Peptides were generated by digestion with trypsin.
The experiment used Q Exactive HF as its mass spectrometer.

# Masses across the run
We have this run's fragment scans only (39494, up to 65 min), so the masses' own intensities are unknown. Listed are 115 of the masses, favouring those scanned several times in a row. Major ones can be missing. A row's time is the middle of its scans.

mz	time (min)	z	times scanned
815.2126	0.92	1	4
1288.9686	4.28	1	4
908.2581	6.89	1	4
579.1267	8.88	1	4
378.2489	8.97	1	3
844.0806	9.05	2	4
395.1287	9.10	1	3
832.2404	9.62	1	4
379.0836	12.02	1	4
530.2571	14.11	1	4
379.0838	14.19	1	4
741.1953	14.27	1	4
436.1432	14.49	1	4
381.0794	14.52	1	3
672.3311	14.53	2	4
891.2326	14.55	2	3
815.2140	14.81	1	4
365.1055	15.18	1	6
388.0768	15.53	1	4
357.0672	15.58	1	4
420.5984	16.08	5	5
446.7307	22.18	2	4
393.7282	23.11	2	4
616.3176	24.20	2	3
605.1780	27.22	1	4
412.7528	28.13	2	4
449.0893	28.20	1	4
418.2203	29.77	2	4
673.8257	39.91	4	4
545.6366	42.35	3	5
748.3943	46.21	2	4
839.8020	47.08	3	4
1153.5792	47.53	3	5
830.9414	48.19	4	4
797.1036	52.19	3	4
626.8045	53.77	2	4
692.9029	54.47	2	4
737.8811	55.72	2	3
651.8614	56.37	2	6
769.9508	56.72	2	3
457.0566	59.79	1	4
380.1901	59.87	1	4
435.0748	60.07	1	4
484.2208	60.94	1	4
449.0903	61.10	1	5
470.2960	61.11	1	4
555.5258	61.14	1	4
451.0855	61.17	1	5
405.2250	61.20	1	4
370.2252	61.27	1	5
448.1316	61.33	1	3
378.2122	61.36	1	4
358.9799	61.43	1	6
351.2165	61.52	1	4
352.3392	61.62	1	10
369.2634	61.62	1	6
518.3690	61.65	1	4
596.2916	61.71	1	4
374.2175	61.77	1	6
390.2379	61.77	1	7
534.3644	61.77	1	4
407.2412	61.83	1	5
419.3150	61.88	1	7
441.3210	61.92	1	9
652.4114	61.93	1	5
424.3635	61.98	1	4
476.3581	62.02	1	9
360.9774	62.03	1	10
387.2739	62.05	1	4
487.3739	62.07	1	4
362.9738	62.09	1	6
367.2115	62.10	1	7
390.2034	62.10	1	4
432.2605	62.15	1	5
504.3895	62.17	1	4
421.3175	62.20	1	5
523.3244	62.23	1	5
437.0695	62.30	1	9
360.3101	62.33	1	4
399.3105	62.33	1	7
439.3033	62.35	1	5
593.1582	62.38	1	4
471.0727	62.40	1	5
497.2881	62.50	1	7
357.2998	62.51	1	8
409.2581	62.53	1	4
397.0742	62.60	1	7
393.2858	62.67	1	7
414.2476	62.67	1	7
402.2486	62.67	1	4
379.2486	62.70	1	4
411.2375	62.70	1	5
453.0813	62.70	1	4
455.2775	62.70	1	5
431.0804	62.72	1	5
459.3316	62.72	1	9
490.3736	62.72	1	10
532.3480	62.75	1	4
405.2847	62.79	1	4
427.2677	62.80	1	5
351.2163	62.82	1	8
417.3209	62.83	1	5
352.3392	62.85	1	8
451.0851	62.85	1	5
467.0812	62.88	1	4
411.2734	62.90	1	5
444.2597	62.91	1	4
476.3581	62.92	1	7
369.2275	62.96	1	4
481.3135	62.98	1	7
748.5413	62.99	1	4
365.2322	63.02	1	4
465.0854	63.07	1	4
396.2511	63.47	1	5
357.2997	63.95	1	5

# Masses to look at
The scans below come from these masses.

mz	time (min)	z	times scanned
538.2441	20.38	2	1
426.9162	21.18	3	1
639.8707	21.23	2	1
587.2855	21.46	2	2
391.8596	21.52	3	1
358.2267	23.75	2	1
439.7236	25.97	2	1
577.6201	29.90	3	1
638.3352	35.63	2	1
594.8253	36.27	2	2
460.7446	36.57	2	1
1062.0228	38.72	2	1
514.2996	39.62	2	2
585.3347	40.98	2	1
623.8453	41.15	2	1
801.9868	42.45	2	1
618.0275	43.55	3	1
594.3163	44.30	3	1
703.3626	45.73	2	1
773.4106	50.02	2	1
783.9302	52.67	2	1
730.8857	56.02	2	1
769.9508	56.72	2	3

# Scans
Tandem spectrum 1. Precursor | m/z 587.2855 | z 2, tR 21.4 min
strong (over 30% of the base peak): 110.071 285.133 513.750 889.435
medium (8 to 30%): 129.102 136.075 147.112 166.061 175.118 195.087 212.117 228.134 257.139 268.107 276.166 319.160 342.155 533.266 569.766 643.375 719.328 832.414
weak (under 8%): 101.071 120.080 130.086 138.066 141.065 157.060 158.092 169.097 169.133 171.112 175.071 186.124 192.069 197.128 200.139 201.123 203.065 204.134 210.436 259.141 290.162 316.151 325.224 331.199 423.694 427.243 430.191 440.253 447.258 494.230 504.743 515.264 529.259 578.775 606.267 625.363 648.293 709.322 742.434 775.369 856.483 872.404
Peaks accounted for: 175.118 y1 +R, 276.166 y2 +T, 533.266 y4 +QE, 648.293 y5 +D, 719.328 y6 +A, 832.414 y7 +L, 889.435 y8 +G, 513.750 y9^2 +H, 285.133 b2 +FH, 342.155 b3 +G, 158.092 y1-NH3, 259.141 y2-NH3, 872.404 y8-NH3, 504.743 y9-H2O^2, 257.139 a2, 578.775 precursor-NH3^2, 171.112 GL internal, 195.087 HG internal, 101.071 imm(Q), 110.071 imm(H), 120.080 imm(F)
Assignment: FHGLADQETR
P(correct): 0.99
Likely also present: SDLNVPVKDGK [z=2] - 147.112 y1, 203.065 b2, 204.134 y2, 316.151 b3, 319.160 y3, 430.191 b4, 447.258 y4, 529.259 b5, 643.375 y6, 856.483 y8

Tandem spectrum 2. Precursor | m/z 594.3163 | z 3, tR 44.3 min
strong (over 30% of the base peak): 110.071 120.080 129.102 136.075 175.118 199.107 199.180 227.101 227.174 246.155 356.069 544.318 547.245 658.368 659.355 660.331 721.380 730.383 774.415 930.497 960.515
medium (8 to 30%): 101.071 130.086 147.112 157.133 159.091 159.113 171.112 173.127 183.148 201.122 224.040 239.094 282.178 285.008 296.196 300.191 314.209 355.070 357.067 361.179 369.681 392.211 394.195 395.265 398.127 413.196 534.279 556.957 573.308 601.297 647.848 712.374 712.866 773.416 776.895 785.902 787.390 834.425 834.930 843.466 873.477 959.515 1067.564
Peaks accounted for: 175.118 y1 +R, 544.318 y4 +LQQ, 659.355 y5 +D, 730.383 y6 +A, 843.466 y7 +L, 930.497 y8 +S, 1067.564 y9 +H, 534.279 y9^2, 647.848 y12^2 +GGL, 721.380 y13^2 +F, 785.902 y14^2 +E, 834.425 y15^2 +P, 601.297 b6, 712.374 y6-H2O, 712.866 y13-NH3^2, 776.895 y14-H2O^2, 183.148 a2, 101.071 imm(Q), 110.071 imm(H), 120.080 imm(F), 834.930 y15^2+i
Assignment: IPEFGGLHSLADLQQR
P(correct): 0.99
Likely also present: ILSVLLGEDAR [z=2] - 227.174 b2, 246.155 y2, 314.209 b3, 361.179 y3, 547.245 y5, 660.331 y6, 773.416 y7, 959.515 y9

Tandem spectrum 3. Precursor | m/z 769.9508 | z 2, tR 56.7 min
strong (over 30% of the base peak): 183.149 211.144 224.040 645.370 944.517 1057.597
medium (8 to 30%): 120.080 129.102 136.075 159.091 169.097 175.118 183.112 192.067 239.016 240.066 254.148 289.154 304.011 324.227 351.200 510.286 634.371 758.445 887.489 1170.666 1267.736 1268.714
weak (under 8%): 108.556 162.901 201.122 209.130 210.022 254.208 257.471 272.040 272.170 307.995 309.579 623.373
Peaks accounted for: 175.118 y1 +R, 272.170 y2 +P, 645.370 y5 +PYL, 758.445 y6 +I, 887.489 y7 +E, 944.517 y8 +G, 1057.597 y9 +L, 1170.666 y10 +L, 634.371 y11^2 +P, 201.122 b2 +IS, 1267.736 b12, 183.112 b2-H2O, 254.148 b3-H2O, 351.200 b4-H2O, 169.097 AP internal, 183.149 PL-CO internal, 211.144 PL internal, 324.227 PLL internal, 510.286 PLLGE internal, 623.373 PLLGEI internal, 136.075 imm(Y)
Assignment: ISAPLLGEIPYLPR
P(correct): 0.99

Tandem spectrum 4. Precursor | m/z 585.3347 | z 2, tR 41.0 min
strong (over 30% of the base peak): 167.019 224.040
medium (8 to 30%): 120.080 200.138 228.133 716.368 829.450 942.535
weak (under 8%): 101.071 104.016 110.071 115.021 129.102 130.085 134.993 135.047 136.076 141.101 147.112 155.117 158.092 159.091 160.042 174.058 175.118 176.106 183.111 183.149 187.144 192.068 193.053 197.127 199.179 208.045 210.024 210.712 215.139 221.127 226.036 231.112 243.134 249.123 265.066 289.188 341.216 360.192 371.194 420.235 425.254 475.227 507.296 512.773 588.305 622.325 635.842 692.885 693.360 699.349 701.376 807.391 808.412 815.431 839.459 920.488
Peaks accounted for: -
Assignment: unknown

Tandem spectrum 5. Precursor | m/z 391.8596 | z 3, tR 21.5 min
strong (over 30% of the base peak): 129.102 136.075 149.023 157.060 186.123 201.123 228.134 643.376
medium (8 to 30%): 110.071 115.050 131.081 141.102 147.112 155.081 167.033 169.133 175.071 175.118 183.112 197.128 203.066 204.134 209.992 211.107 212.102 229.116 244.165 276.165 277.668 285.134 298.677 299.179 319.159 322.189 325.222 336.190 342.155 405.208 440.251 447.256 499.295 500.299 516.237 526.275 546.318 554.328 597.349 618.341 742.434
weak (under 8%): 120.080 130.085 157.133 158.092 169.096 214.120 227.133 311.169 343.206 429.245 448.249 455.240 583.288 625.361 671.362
Same neutral mass as scan 1, at another charge and at about the same time. The peaks in common include scan 1's b2, b3, y1 and y2.
Peaks accounted for: 175.118 y1 +R, 276.165 y2 +T, 405.208 y3 +E, 285.134 b2 +FH, 342.155 b3 +G, 455.240 b4 +L, 526.275 b5 +A, 158.092 y1-NH3, 516.237 y4-NH3, 110.071 imm(H), 120.080 imm(F)
Assignment: FHGLADQETR
P(correct): 0.90

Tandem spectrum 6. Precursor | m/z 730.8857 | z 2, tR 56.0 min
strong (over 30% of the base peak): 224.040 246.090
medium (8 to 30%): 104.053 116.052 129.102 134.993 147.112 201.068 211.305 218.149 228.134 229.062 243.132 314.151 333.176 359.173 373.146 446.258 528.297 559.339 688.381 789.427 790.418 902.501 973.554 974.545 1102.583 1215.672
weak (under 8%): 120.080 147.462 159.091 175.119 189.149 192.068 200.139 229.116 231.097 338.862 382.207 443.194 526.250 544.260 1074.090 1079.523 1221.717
Peaks accounted for: 147.112 y1 +K, 218.149 y2 +A, 333.176 y3 +D, 446.258 y4 +I, 559.339 y5 +I, 688.381 y6 +E, 789.427 y7 +T, 902.501 y8 +L, 973.554 y9 +A, 1102.583 y10 +E, 1215.672 y11 +I, 246.090 b2 +MN, 359.173 b3 +I, 129.102 y1-H2O, 200.139 y2-H2O, 229.062 b2-NH3, 228.134 NI internal, 229.116 ID internal, 231.097 TE internal, 243.132 IE internal, 104.053 imm(M)
Assignment: MNIEALTEIIDAK
P(correct): 0.99

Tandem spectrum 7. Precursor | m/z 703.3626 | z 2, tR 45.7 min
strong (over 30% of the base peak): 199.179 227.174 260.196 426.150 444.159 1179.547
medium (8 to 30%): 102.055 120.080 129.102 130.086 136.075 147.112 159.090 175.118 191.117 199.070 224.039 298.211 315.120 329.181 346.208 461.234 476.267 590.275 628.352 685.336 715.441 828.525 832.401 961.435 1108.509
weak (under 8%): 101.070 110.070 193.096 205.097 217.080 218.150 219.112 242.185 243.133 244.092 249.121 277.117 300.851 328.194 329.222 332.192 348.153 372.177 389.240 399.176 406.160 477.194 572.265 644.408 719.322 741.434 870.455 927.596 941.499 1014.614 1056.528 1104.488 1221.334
Peaks accounted for: 147.112 y1 +K, 218.150 y2 +A, 346.208 y3 +Q, 461.234 y4 +D, 590.275 y5 +E, 832.401 y7 +EL, 961.435 y8 +E, 1108.509 y9 +F, 1179.547 y10 +A, 227.174 b2 +LI, 298.211 b3 +A, 129.102 y1-H2O, 130.086 y1-NH3, 328.194 y3-H2O, 329.181 y3-NH3, 572.265 y5-H2O, 199.179 a2, 191.117 AF-CO internal, 219.112 AF internal, 243.133 EL internal, 244.092 DQ internal, 249.121 FE-CO internal, 277.117 FE internal, 348.153 AFE internal, 372.177 EEL internal, 406.160 FEE internal, 477.194 AFEE internal, 101.070 imm(Q), 102.055 imm(E), 120.080 imm(F)
Assignment: LIAFEELEDQAK
P(correct): 0.99

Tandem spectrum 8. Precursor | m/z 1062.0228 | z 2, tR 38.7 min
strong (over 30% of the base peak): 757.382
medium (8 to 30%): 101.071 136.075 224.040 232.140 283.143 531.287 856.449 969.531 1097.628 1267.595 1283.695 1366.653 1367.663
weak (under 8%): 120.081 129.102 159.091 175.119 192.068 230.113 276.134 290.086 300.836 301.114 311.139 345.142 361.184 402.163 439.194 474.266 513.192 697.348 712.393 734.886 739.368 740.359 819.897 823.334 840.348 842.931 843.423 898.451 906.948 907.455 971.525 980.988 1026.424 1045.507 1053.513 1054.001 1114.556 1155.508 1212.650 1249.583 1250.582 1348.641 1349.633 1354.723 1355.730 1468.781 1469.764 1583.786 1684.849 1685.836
Peaks accounted for: 175.119 y1 +R, 232.140 y2 +G, 361.184 y3 +E, 474.266 y4 +I, 531.287 y5 +G, 757.382 y7 +PE, 856.449 y8 +V, 969.531 y9 +L, 1097.628 y10 +K, 1212.650 y11 +D, 1283.695 y12 +A, 1354.723 y13 +A, 1468.781 y14 +N, 734.886 y14^2, 1583.786 y15 +D, 1684.849 y16 +T, 842.931 y16^2, 906.948 y17^2 +Q, 311.139 b2 +YF, 439.194 b3 +Q, 840.348 b7, 1026.424 b9 +AD, 1267.595 b11 +KL, 1366.653 b12 +V, 739.368 y7-H2O, 740.359 y7-NH3, 898.451 y17-NH3^2, 823.334 b7-NH3, 1249.583 b11-H2O, 1250.582 b11-NH3, 1348.641 b12-H2O, 1349.633 b12-NH3, 283.143 a2, 1053.513 precursor-NH3^2, 230.113 QT internal, 276.134 FQ internal, 301.114 DNA internal, 345.142 QTD internal, 402.163 TDNA internal, 101.071 imm(Q), 120.081 imm(F), 136.075 imm(Y), 907.455 y17^2+i, 1355.730 y13+i, 1367.663 b12+i
Assignment: YFQTDNAADKLVPEGIEGR
P(correct): 0.99

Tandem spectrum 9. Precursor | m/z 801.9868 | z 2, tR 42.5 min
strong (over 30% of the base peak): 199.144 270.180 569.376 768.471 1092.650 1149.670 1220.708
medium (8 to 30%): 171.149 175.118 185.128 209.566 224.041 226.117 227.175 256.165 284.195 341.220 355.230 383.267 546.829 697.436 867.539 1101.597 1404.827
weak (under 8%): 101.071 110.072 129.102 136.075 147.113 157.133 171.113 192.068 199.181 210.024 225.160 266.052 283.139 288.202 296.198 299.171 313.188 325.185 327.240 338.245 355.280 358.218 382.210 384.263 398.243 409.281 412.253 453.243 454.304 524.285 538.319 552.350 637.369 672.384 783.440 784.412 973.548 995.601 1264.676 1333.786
Peaks accounted for: 175.118 y1 +R, 288.202 y2 +L, 569.376 y5 +PAL, 697.436 y6 +Q, 768.471 y7 +A, 867.539 y8 +V, 995.601 y9 +Q, 1092.650 y10 +P, 546.829 y10^2, 1149.670 y11 +G, 1220.708 y12 +A, 1333.786 y13 +L, 1404.827 y14 +A, 199.144 b2 +VV, 270.180 b3 +A, 383.267 b4 +L, 454.304 b5 +A, 384.263 y3-NH3, 552.350 y5-NH3, 538.319 y10-NH3^2, 171.149 a2, 157.133 AL-CO internal, 171.113 VA internal, 185.128 AL internal, 199.181 LL-CO internal, 226.117 PQ internal, 227.175 LL internal, 256.165 ALA internal, 283.139 GPQ internal, 284.195 VAL internal, 299.171 QVA internal, 313.188 ALAG internal, 325.185 PQV internal, 382.210 GPQV internal, 524.285 PQVAQ internal, 101.071 imm(Q)
Assignment: VVALAGPQVAQPALLR
P(correct): 0.99

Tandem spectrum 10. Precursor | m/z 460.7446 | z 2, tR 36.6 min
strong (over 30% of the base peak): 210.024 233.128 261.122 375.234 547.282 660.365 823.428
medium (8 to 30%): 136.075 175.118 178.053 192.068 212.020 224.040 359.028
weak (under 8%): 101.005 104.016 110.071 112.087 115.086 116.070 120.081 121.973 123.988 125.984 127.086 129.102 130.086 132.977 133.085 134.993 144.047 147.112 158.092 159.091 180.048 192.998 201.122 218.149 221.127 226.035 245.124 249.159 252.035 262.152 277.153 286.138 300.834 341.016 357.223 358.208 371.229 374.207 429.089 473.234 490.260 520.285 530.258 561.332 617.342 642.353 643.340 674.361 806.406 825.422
Peaks accounted for: 175.118 y1 +R, 262.152 y2 +S, 375.234 y3 +L, 490.260 y4 +D, 547.282 y5 +G, 660.365 y6 +L, 823.428 y7 +Y, 261.122 b2 +PY, 374.207 b3 +L, 158.092 y1-NH3, 245.124 y2-NH3, 357.223 y3-H2O, 358.208 y3-NH3, 473.234 y4-NH3, 530.258 y5-NH3, 642.353 y6-H2O, 643.340 y6-NH3, 806.406 y7-NH3, 233.128 a2, 201.122 LS internal, 249.159 YL-CO internal, 277.153 YL internal, 286.138 LGD internal, 112.087 imm(R-NH3), 136.075 imm(Y)
Assignment: PYLGDLSR
P(correct): 0.99

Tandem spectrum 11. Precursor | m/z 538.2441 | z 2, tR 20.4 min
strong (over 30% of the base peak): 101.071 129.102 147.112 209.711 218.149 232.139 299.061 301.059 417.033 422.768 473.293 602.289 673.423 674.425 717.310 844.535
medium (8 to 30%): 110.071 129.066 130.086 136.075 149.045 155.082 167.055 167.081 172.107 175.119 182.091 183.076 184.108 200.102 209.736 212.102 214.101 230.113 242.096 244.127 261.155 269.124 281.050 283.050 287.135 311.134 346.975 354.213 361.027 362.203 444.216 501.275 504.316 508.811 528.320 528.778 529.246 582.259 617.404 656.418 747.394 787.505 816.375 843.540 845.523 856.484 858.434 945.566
Peaks accounted for: 175.119 y1 +R, 232.139 y2 +G, 444.216 y4 +PD, 602.289 y6 +GT, 717.310 y7 +D, 816.375 y8 +V, 242.096 b2-H2O, 101.071 a1, 529.246 precursor-H2O^2
Assignment: QMVDGTPDGR
P(correct): 0.90

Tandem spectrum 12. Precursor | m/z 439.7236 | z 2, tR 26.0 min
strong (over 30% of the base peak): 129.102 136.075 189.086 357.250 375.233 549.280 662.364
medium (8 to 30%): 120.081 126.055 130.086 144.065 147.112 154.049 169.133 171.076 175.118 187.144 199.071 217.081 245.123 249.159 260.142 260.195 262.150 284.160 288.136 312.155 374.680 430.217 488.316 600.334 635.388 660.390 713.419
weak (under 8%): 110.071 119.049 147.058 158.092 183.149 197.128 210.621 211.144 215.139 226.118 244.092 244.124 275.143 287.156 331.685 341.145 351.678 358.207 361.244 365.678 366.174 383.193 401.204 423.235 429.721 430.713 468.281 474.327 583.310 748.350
Peaks accounted for: 175.118 y1 +R, 375.233 y3 +SI, 549.280 y4 +C[+71.0371], 275.143 y4^2, 662.364 y5 +L, 331.685 y5^2, 217.081 b2 +ES, 158.092 y1-NH3, 358.207 y3-NH3, 199.071 b2-H2O, 312.155 b3-H2O, 189.086 a2, 430.713 precursor-H2O^2
Assignment: ESLC[+71.0371]SIR
P(correct): 0.30
Not ruled out: ESIC[+71.0371]SIR (confidence 0.30)

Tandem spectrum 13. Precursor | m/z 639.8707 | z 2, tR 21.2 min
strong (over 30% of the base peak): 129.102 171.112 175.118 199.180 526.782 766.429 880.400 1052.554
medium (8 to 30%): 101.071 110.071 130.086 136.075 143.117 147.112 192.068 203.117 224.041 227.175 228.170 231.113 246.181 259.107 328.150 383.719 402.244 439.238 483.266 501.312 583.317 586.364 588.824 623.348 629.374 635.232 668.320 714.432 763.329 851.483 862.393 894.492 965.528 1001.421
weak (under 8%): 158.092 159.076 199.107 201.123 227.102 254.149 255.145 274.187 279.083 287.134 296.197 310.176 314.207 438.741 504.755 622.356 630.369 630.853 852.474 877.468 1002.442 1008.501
Peaks accounted for: 175.118 y1 +R, 274.187 y2 +V, 402.244 y3 +Q, 501.312 y4 +V, 629.374 y5 +Q, 766.429 y6 +H, 383.719 y6^2, 894.492 y7 +Q, 965.528 y8 +A, 483.266 y8^2, 1052.554 y9 +S, 526.782 y9^2, 583.317 y10^2 +L, 227.175 b2 +LL, 314.207 b3 +S, 158.092 y1-NH3, 877.468 y7-NH3, 439.238 y7-NH3^2, 296.197 b3-H2O, 199.180 a2, 630.853 precursor-H2O^2, 287.134 SAQ internal, 101.071 imm(Q), 110.071 imm(H)
Assignment: LLSAQHQVQVR
P(correct): 0.90

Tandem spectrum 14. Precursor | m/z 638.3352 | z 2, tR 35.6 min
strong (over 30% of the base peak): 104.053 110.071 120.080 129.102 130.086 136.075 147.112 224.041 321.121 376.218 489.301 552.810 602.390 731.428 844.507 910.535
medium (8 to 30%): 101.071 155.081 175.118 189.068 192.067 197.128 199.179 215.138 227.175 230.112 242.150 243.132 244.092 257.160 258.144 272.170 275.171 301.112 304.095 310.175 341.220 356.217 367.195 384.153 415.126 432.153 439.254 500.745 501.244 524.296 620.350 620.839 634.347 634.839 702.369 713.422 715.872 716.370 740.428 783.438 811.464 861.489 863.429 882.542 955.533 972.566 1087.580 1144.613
Peaks accounted for: 147.112 y1 +K, 275.171 y2 +Q, 376.218 y3 +T, 489.301 y4 +I, 602.390 y5 +I, 731.428 y6 +E, 844.507 y7 +I, 972.566 y8 +Q, 1087.580 y9 +D, 1144.613 y10 +G, 189.068 b2 +MG, 304.095 b3 +D, 432.153 b4 +Q, 129.102 y1-H2O, 130.086 y1-NH3, 257.160 y2-H2O, 258.144 y2-NH3, 713.422 y6-H2O, 955.533 y8-NH3, 415.126 b4-NH3, 301.112 GDQ internal, 356.217 IEI internal, 101.071 imm(Q), 104.053 imm(M)
Assignment: MGDQIEIITQK
P(correct): 0.99
Likely also present: LIIRDEAVHGYYIGYK [z=3] - 227.175 b2, 310.175 y2, 367.195 y3, 740.428 b6, 811.464 b7, 863.429 y7, 910.535 b8

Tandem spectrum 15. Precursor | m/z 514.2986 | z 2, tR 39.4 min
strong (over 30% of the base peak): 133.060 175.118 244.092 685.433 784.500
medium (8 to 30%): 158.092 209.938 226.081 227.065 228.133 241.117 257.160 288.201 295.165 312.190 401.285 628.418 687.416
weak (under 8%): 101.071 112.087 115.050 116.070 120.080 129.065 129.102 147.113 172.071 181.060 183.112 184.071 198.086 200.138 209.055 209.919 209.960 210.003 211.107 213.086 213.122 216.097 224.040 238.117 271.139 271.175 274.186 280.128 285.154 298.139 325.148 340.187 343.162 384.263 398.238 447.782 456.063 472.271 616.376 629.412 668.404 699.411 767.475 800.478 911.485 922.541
Peaks accounted for: 175.118 y1 +R, 288.201 y2 +L, 401.285 y3 +L, 685.433 y6 +GNI, 784.500 y7 +V, 244.092 b2 +DQ, 343.162 b3 +V, 158.092 y1-NH3, 271.175 y2-NH3, 384.263 y3-NH3, 668.404 y6-NH3, 767.475 y7-NH3, 226.081 b2-H2O, 227.065 b2-NH3, 325.148 b3-H2O, 216.097 a2, 172.071 GN internal, 200.138 QV-CO internal, 228.133 QV internal, 271.139 VGN internal, 285.154 QVG internal, 398.238 GNIL internal, 101.071 imm(Q), 112.087 imm(R-NH3)
Assignment: DQVGNILLR
P(correct): 0.99

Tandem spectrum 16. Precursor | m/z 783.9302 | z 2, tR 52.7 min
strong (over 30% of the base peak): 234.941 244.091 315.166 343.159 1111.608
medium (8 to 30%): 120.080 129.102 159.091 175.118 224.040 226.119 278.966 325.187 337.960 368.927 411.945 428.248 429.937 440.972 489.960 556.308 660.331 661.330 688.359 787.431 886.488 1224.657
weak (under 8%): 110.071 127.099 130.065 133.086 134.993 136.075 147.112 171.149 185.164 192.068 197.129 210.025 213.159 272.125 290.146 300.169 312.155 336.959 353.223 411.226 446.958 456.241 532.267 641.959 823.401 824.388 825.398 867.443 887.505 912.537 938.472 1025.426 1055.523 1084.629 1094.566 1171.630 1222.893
Peaks accounted for: 175.118 y1 +R, 290.146 y2 +D, 532.267 y4 +LE, 688.359 y6 +GV, 787.431 y7 +V, 886.488 y8 +V, 1111.608 y10 +PQ, 556.308 y10^2, 244.091 b3 +AGD, 343.159 b4 +V, 456.241 b5 +I, 1094.566 y10-NH3, 315.166 a4, 428.248 a5, 325.187 PQV internal
Assignment: AGDVIPQVVGVLEDR
P(correct): 0.99

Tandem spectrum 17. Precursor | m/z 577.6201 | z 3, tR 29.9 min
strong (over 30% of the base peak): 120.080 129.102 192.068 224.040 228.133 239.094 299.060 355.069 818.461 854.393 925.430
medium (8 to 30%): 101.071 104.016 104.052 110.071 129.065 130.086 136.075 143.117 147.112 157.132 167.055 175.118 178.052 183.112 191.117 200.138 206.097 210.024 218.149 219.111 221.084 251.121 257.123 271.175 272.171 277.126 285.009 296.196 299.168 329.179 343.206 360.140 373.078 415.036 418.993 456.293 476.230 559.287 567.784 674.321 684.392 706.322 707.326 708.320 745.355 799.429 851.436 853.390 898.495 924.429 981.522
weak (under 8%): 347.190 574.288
Peaks accounted for: 175.118 y1 +R, 272.171 y2 +P, 343.206 y3 +A, 456.293 y4 +L, 818.461 y7 +PQH, 981.522 y8 +Y, 251.121 a2, 101.071 imm(Q), 104.052 imm(M), 110.071 imm(H), 120.080 imm(F), 136.075 imm(Y)
Assignment: MFTNGAQYPQHLAPR
P(correct): 0.90

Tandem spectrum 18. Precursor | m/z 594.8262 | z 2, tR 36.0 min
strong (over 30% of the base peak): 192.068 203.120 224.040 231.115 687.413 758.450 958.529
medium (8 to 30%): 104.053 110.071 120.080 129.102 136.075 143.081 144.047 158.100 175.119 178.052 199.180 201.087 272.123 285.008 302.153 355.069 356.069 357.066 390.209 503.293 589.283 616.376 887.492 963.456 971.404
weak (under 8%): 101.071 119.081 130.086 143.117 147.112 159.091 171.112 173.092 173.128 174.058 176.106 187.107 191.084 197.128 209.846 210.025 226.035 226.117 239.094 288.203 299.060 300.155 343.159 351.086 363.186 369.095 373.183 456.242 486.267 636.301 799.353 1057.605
Peaks accounted for: 175.119 y1 +R, 390.209 y3 +SQ, 503.293 y4 +L, 616.376 y5 +L, 687.413 y6 +A, 758.450 y7 +A, 887.492 y8 +E, 958.529 y9 +A, 1057.605 y10 +V, 231.115 b2 +MV, 302.153 b3 +A, 373.183 y3-NH3, 486.267 y4-NH3, 203.120 a2, 143.081 AA internal, 143.117 VA-CO internal, 171.112 VA internal, 173.092 AE-CO internal, 201.087 AE internal, 272.123 AEA internal, 300.155 VAE internal, 343.159 AEAA internal, 101.071 imm(Q), 104.053 imm(M)
Assignment: MVAEAALLSQR
P(correct): 0.99

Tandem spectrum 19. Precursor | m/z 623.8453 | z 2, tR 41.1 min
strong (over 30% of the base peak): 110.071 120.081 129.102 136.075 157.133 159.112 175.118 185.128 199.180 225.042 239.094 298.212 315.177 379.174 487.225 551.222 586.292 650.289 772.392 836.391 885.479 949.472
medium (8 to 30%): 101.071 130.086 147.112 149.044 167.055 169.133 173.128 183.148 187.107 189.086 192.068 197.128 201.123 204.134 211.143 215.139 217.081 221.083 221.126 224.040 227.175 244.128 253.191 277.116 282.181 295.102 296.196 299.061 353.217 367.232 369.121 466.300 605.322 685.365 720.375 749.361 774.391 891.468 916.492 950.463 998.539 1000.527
Peaks accounted for: 175.118 y1 +R, 379.174 y3 +GM[Oxidation], 551.222 y5 +GD, 650.289 y6 +V, 749.361 y7 +V, 836.391 y8 +S, 949.472 y9 +I, 185.128 b2 +LA, 298.212 b3 +I, 315.177 y3-CH4SO, 487.225 y5-CH4SO, 586.292 y6-CH4SO, 772.392 y8-CH4SO, 885.479 y9-CH4SO, 157.133 a2
Assignment: LAIISVVGDGM[Oxidation]R
P(correct): 0.99

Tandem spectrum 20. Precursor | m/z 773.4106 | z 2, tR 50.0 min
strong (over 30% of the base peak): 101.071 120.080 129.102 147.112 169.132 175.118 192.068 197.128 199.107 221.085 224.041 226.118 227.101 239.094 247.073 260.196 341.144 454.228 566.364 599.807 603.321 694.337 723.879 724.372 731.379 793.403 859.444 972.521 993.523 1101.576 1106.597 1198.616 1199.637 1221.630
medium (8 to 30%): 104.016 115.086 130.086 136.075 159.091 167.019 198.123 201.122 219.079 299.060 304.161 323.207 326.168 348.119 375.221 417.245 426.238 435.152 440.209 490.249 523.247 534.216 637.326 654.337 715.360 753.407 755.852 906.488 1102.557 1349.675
Peaks accounted for: 147.112 y1 +K, 260.196 y2 +L, 375.221 y3 +D, 490.249 y4 +D, 694.337 y6 +GF, 793.403 y7 +V, 906.488 y8 +I, 993.523 y9 +S, 1106.597 y10 +L, 1221.630 y11 +D, 1349.675 y12 +Q, 723.879 y13^2 +P, 197.128 b2 +VP, 440.209 b4 +QD, 753.407 b7 +LSI, 129.102 y1-H2O, 130.086 y1-NH3, 715.360 y13-NH3^2, 169.132 a2, 304.161 VGF internal, 341.144 PQD internal, 417.245 IVGF internal, 435.152 GFDD internal, 454.228 PQDL internal, 101.071 imm(Q), 120.080 imm(F)
Assignment: VPQDLSIVGFDDLK
P(correct): 0.99

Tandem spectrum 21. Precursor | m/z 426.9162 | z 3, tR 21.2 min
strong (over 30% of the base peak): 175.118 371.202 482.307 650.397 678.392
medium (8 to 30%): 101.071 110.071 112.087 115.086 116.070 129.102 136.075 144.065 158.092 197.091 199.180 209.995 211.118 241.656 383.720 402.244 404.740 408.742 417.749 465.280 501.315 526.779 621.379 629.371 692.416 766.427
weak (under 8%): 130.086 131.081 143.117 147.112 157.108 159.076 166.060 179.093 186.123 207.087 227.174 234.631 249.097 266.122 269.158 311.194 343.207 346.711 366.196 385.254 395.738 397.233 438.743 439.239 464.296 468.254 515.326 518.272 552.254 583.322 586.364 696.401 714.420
The same neutral mass as scan 13, in a different charge state and at about the same time. Shared peaks include that scan's y1, y3, y4, y5, y6, y6^2, y9^2 and y10^2.
Peaks accounted for: 175.118 y1 +R, 402.244 y3 +QV, 501.315 y4 +V, 629.371 y5 +Q, 766.427 y6 +H, 383.720 y6^2, 526.779 y9^2 +SAQ, 583.322 y10^2 +L, 227.174 b2 +LL, 157.108 y1-H2O, 158.092 y1-NH3, 518.272 y9-NH3^2, 199.180 a2, 101.071 imm(Q), 110.071 imm(H), 112.087 imm(R-NH3)
Assignment: LLSAQHQVQVR
P(correct): 0.99

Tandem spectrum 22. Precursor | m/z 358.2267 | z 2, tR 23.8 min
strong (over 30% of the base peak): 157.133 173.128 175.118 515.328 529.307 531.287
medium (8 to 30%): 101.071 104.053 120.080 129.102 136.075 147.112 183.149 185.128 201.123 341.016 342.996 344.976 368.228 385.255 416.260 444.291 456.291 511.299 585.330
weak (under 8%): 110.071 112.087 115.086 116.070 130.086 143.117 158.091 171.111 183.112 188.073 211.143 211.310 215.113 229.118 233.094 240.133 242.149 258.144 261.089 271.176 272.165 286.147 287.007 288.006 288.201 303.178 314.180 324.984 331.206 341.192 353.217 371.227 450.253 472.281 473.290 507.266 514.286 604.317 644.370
Peaks accounted for: 175.118 y1 +R, 331.206 y3 +VG, 444.291 y4 +L, 515.328 y5 +A, 201.123 b2 +TV, 158.091 y1-NH3, 215.113 y2-NH3, 314.180 y3-NH3, 183.112 b2-H2O, 173.128 a2, 112.087 imm(R-NH3)
Assignment: TVALVGR
P(correct): 0.90

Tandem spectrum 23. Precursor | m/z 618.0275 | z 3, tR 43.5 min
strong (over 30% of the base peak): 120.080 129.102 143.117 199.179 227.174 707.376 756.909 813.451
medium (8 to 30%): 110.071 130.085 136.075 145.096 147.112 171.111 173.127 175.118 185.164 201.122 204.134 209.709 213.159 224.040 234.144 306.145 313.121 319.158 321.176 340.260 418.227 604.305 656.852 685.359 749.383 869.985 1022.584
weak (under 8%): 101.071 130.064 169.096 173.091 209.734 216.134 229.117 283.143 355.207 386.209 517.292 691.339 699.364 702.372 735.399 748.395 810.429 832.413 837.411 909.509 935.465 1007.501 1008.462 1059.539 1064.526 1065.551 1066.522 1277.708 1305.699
Peaks accounted for: 147.112 y1 +K, 234.144 y2 +S, 321.176 y3 +S, 604.305 y5 +PW, 691.339 y6 +S, 1059.539 y10, 656.852 y12^2 +PR, 707.376 y13^2 +T, 756.909 y14^2 +V, 813.451 y15^2 +L, 869.985 y16^2 +L, 227.174 b2 +LL, 340.260 b3 +L, 129.102 y1-H2O, 130.085 y1-NH3, 216.134 y2-H2O, 748.395 y14-NH3^2, 199.179 a2, 173.127 VT-CO internal, 185.164 LV-CO internal, 201.122 VT internal, 213.159 LV internal, 355.207 TPR internal
Assignment: LLLVTPRPGTLSPWSSK
P(correct): 0.50
Not ruled out: LLLVTPRPGTISPWSSK (confidence 0.50)
Likely also present: GIESVMTVVDGK [z=2] - 171.111 b2, 204.134 y2, 319.158 y3, 418.227 y4, 517.292 y5, 749.383 y7, 1064.526 y10

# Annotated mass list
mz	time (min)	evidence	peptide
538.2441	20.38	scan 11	QMVDGTPDGR
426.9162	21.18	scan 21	LLSAQHQVQVR
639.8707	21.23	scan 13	LLSAQHQVQVR
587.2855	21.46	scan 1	FHGLADQETR
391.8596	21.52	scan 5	FHGLADQETR
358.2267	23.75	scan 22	TVALVGR
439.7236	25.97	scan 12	ESLC[+71.0371]SIR (only a guess)
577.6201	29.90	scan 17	MFTNGAQYPQHLAPR
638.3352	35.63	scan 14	MGDQIEIITQK
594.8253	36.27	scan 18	MVAEAALLSQR
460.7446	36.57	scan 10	PYLGDLSR
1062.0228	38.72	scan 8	YFQTDNAADKLVPEGIEGR
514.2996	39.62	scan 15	DQVGNILLR
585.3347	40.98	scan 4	unassigned
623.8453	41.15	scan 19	LAIISVVGDGM[Oxidation]R
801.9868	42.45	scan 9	VVALAGPQVAQPALLR
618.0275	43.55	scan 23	LLLVTPRPGTLSPWSSK (I or L uncertain)
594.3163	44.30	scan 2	IPEFGGLHSLADLQQR
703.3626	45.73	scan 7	LIAFEELEDQAK
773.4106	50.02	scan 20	VPQDLSIVGFDDLK
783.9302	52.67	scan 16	AGDVIPQVVGVLEDR
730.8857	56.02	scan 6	MNIEALTEIIDAK
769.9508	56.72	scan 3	ISAPLLGEIPYLPR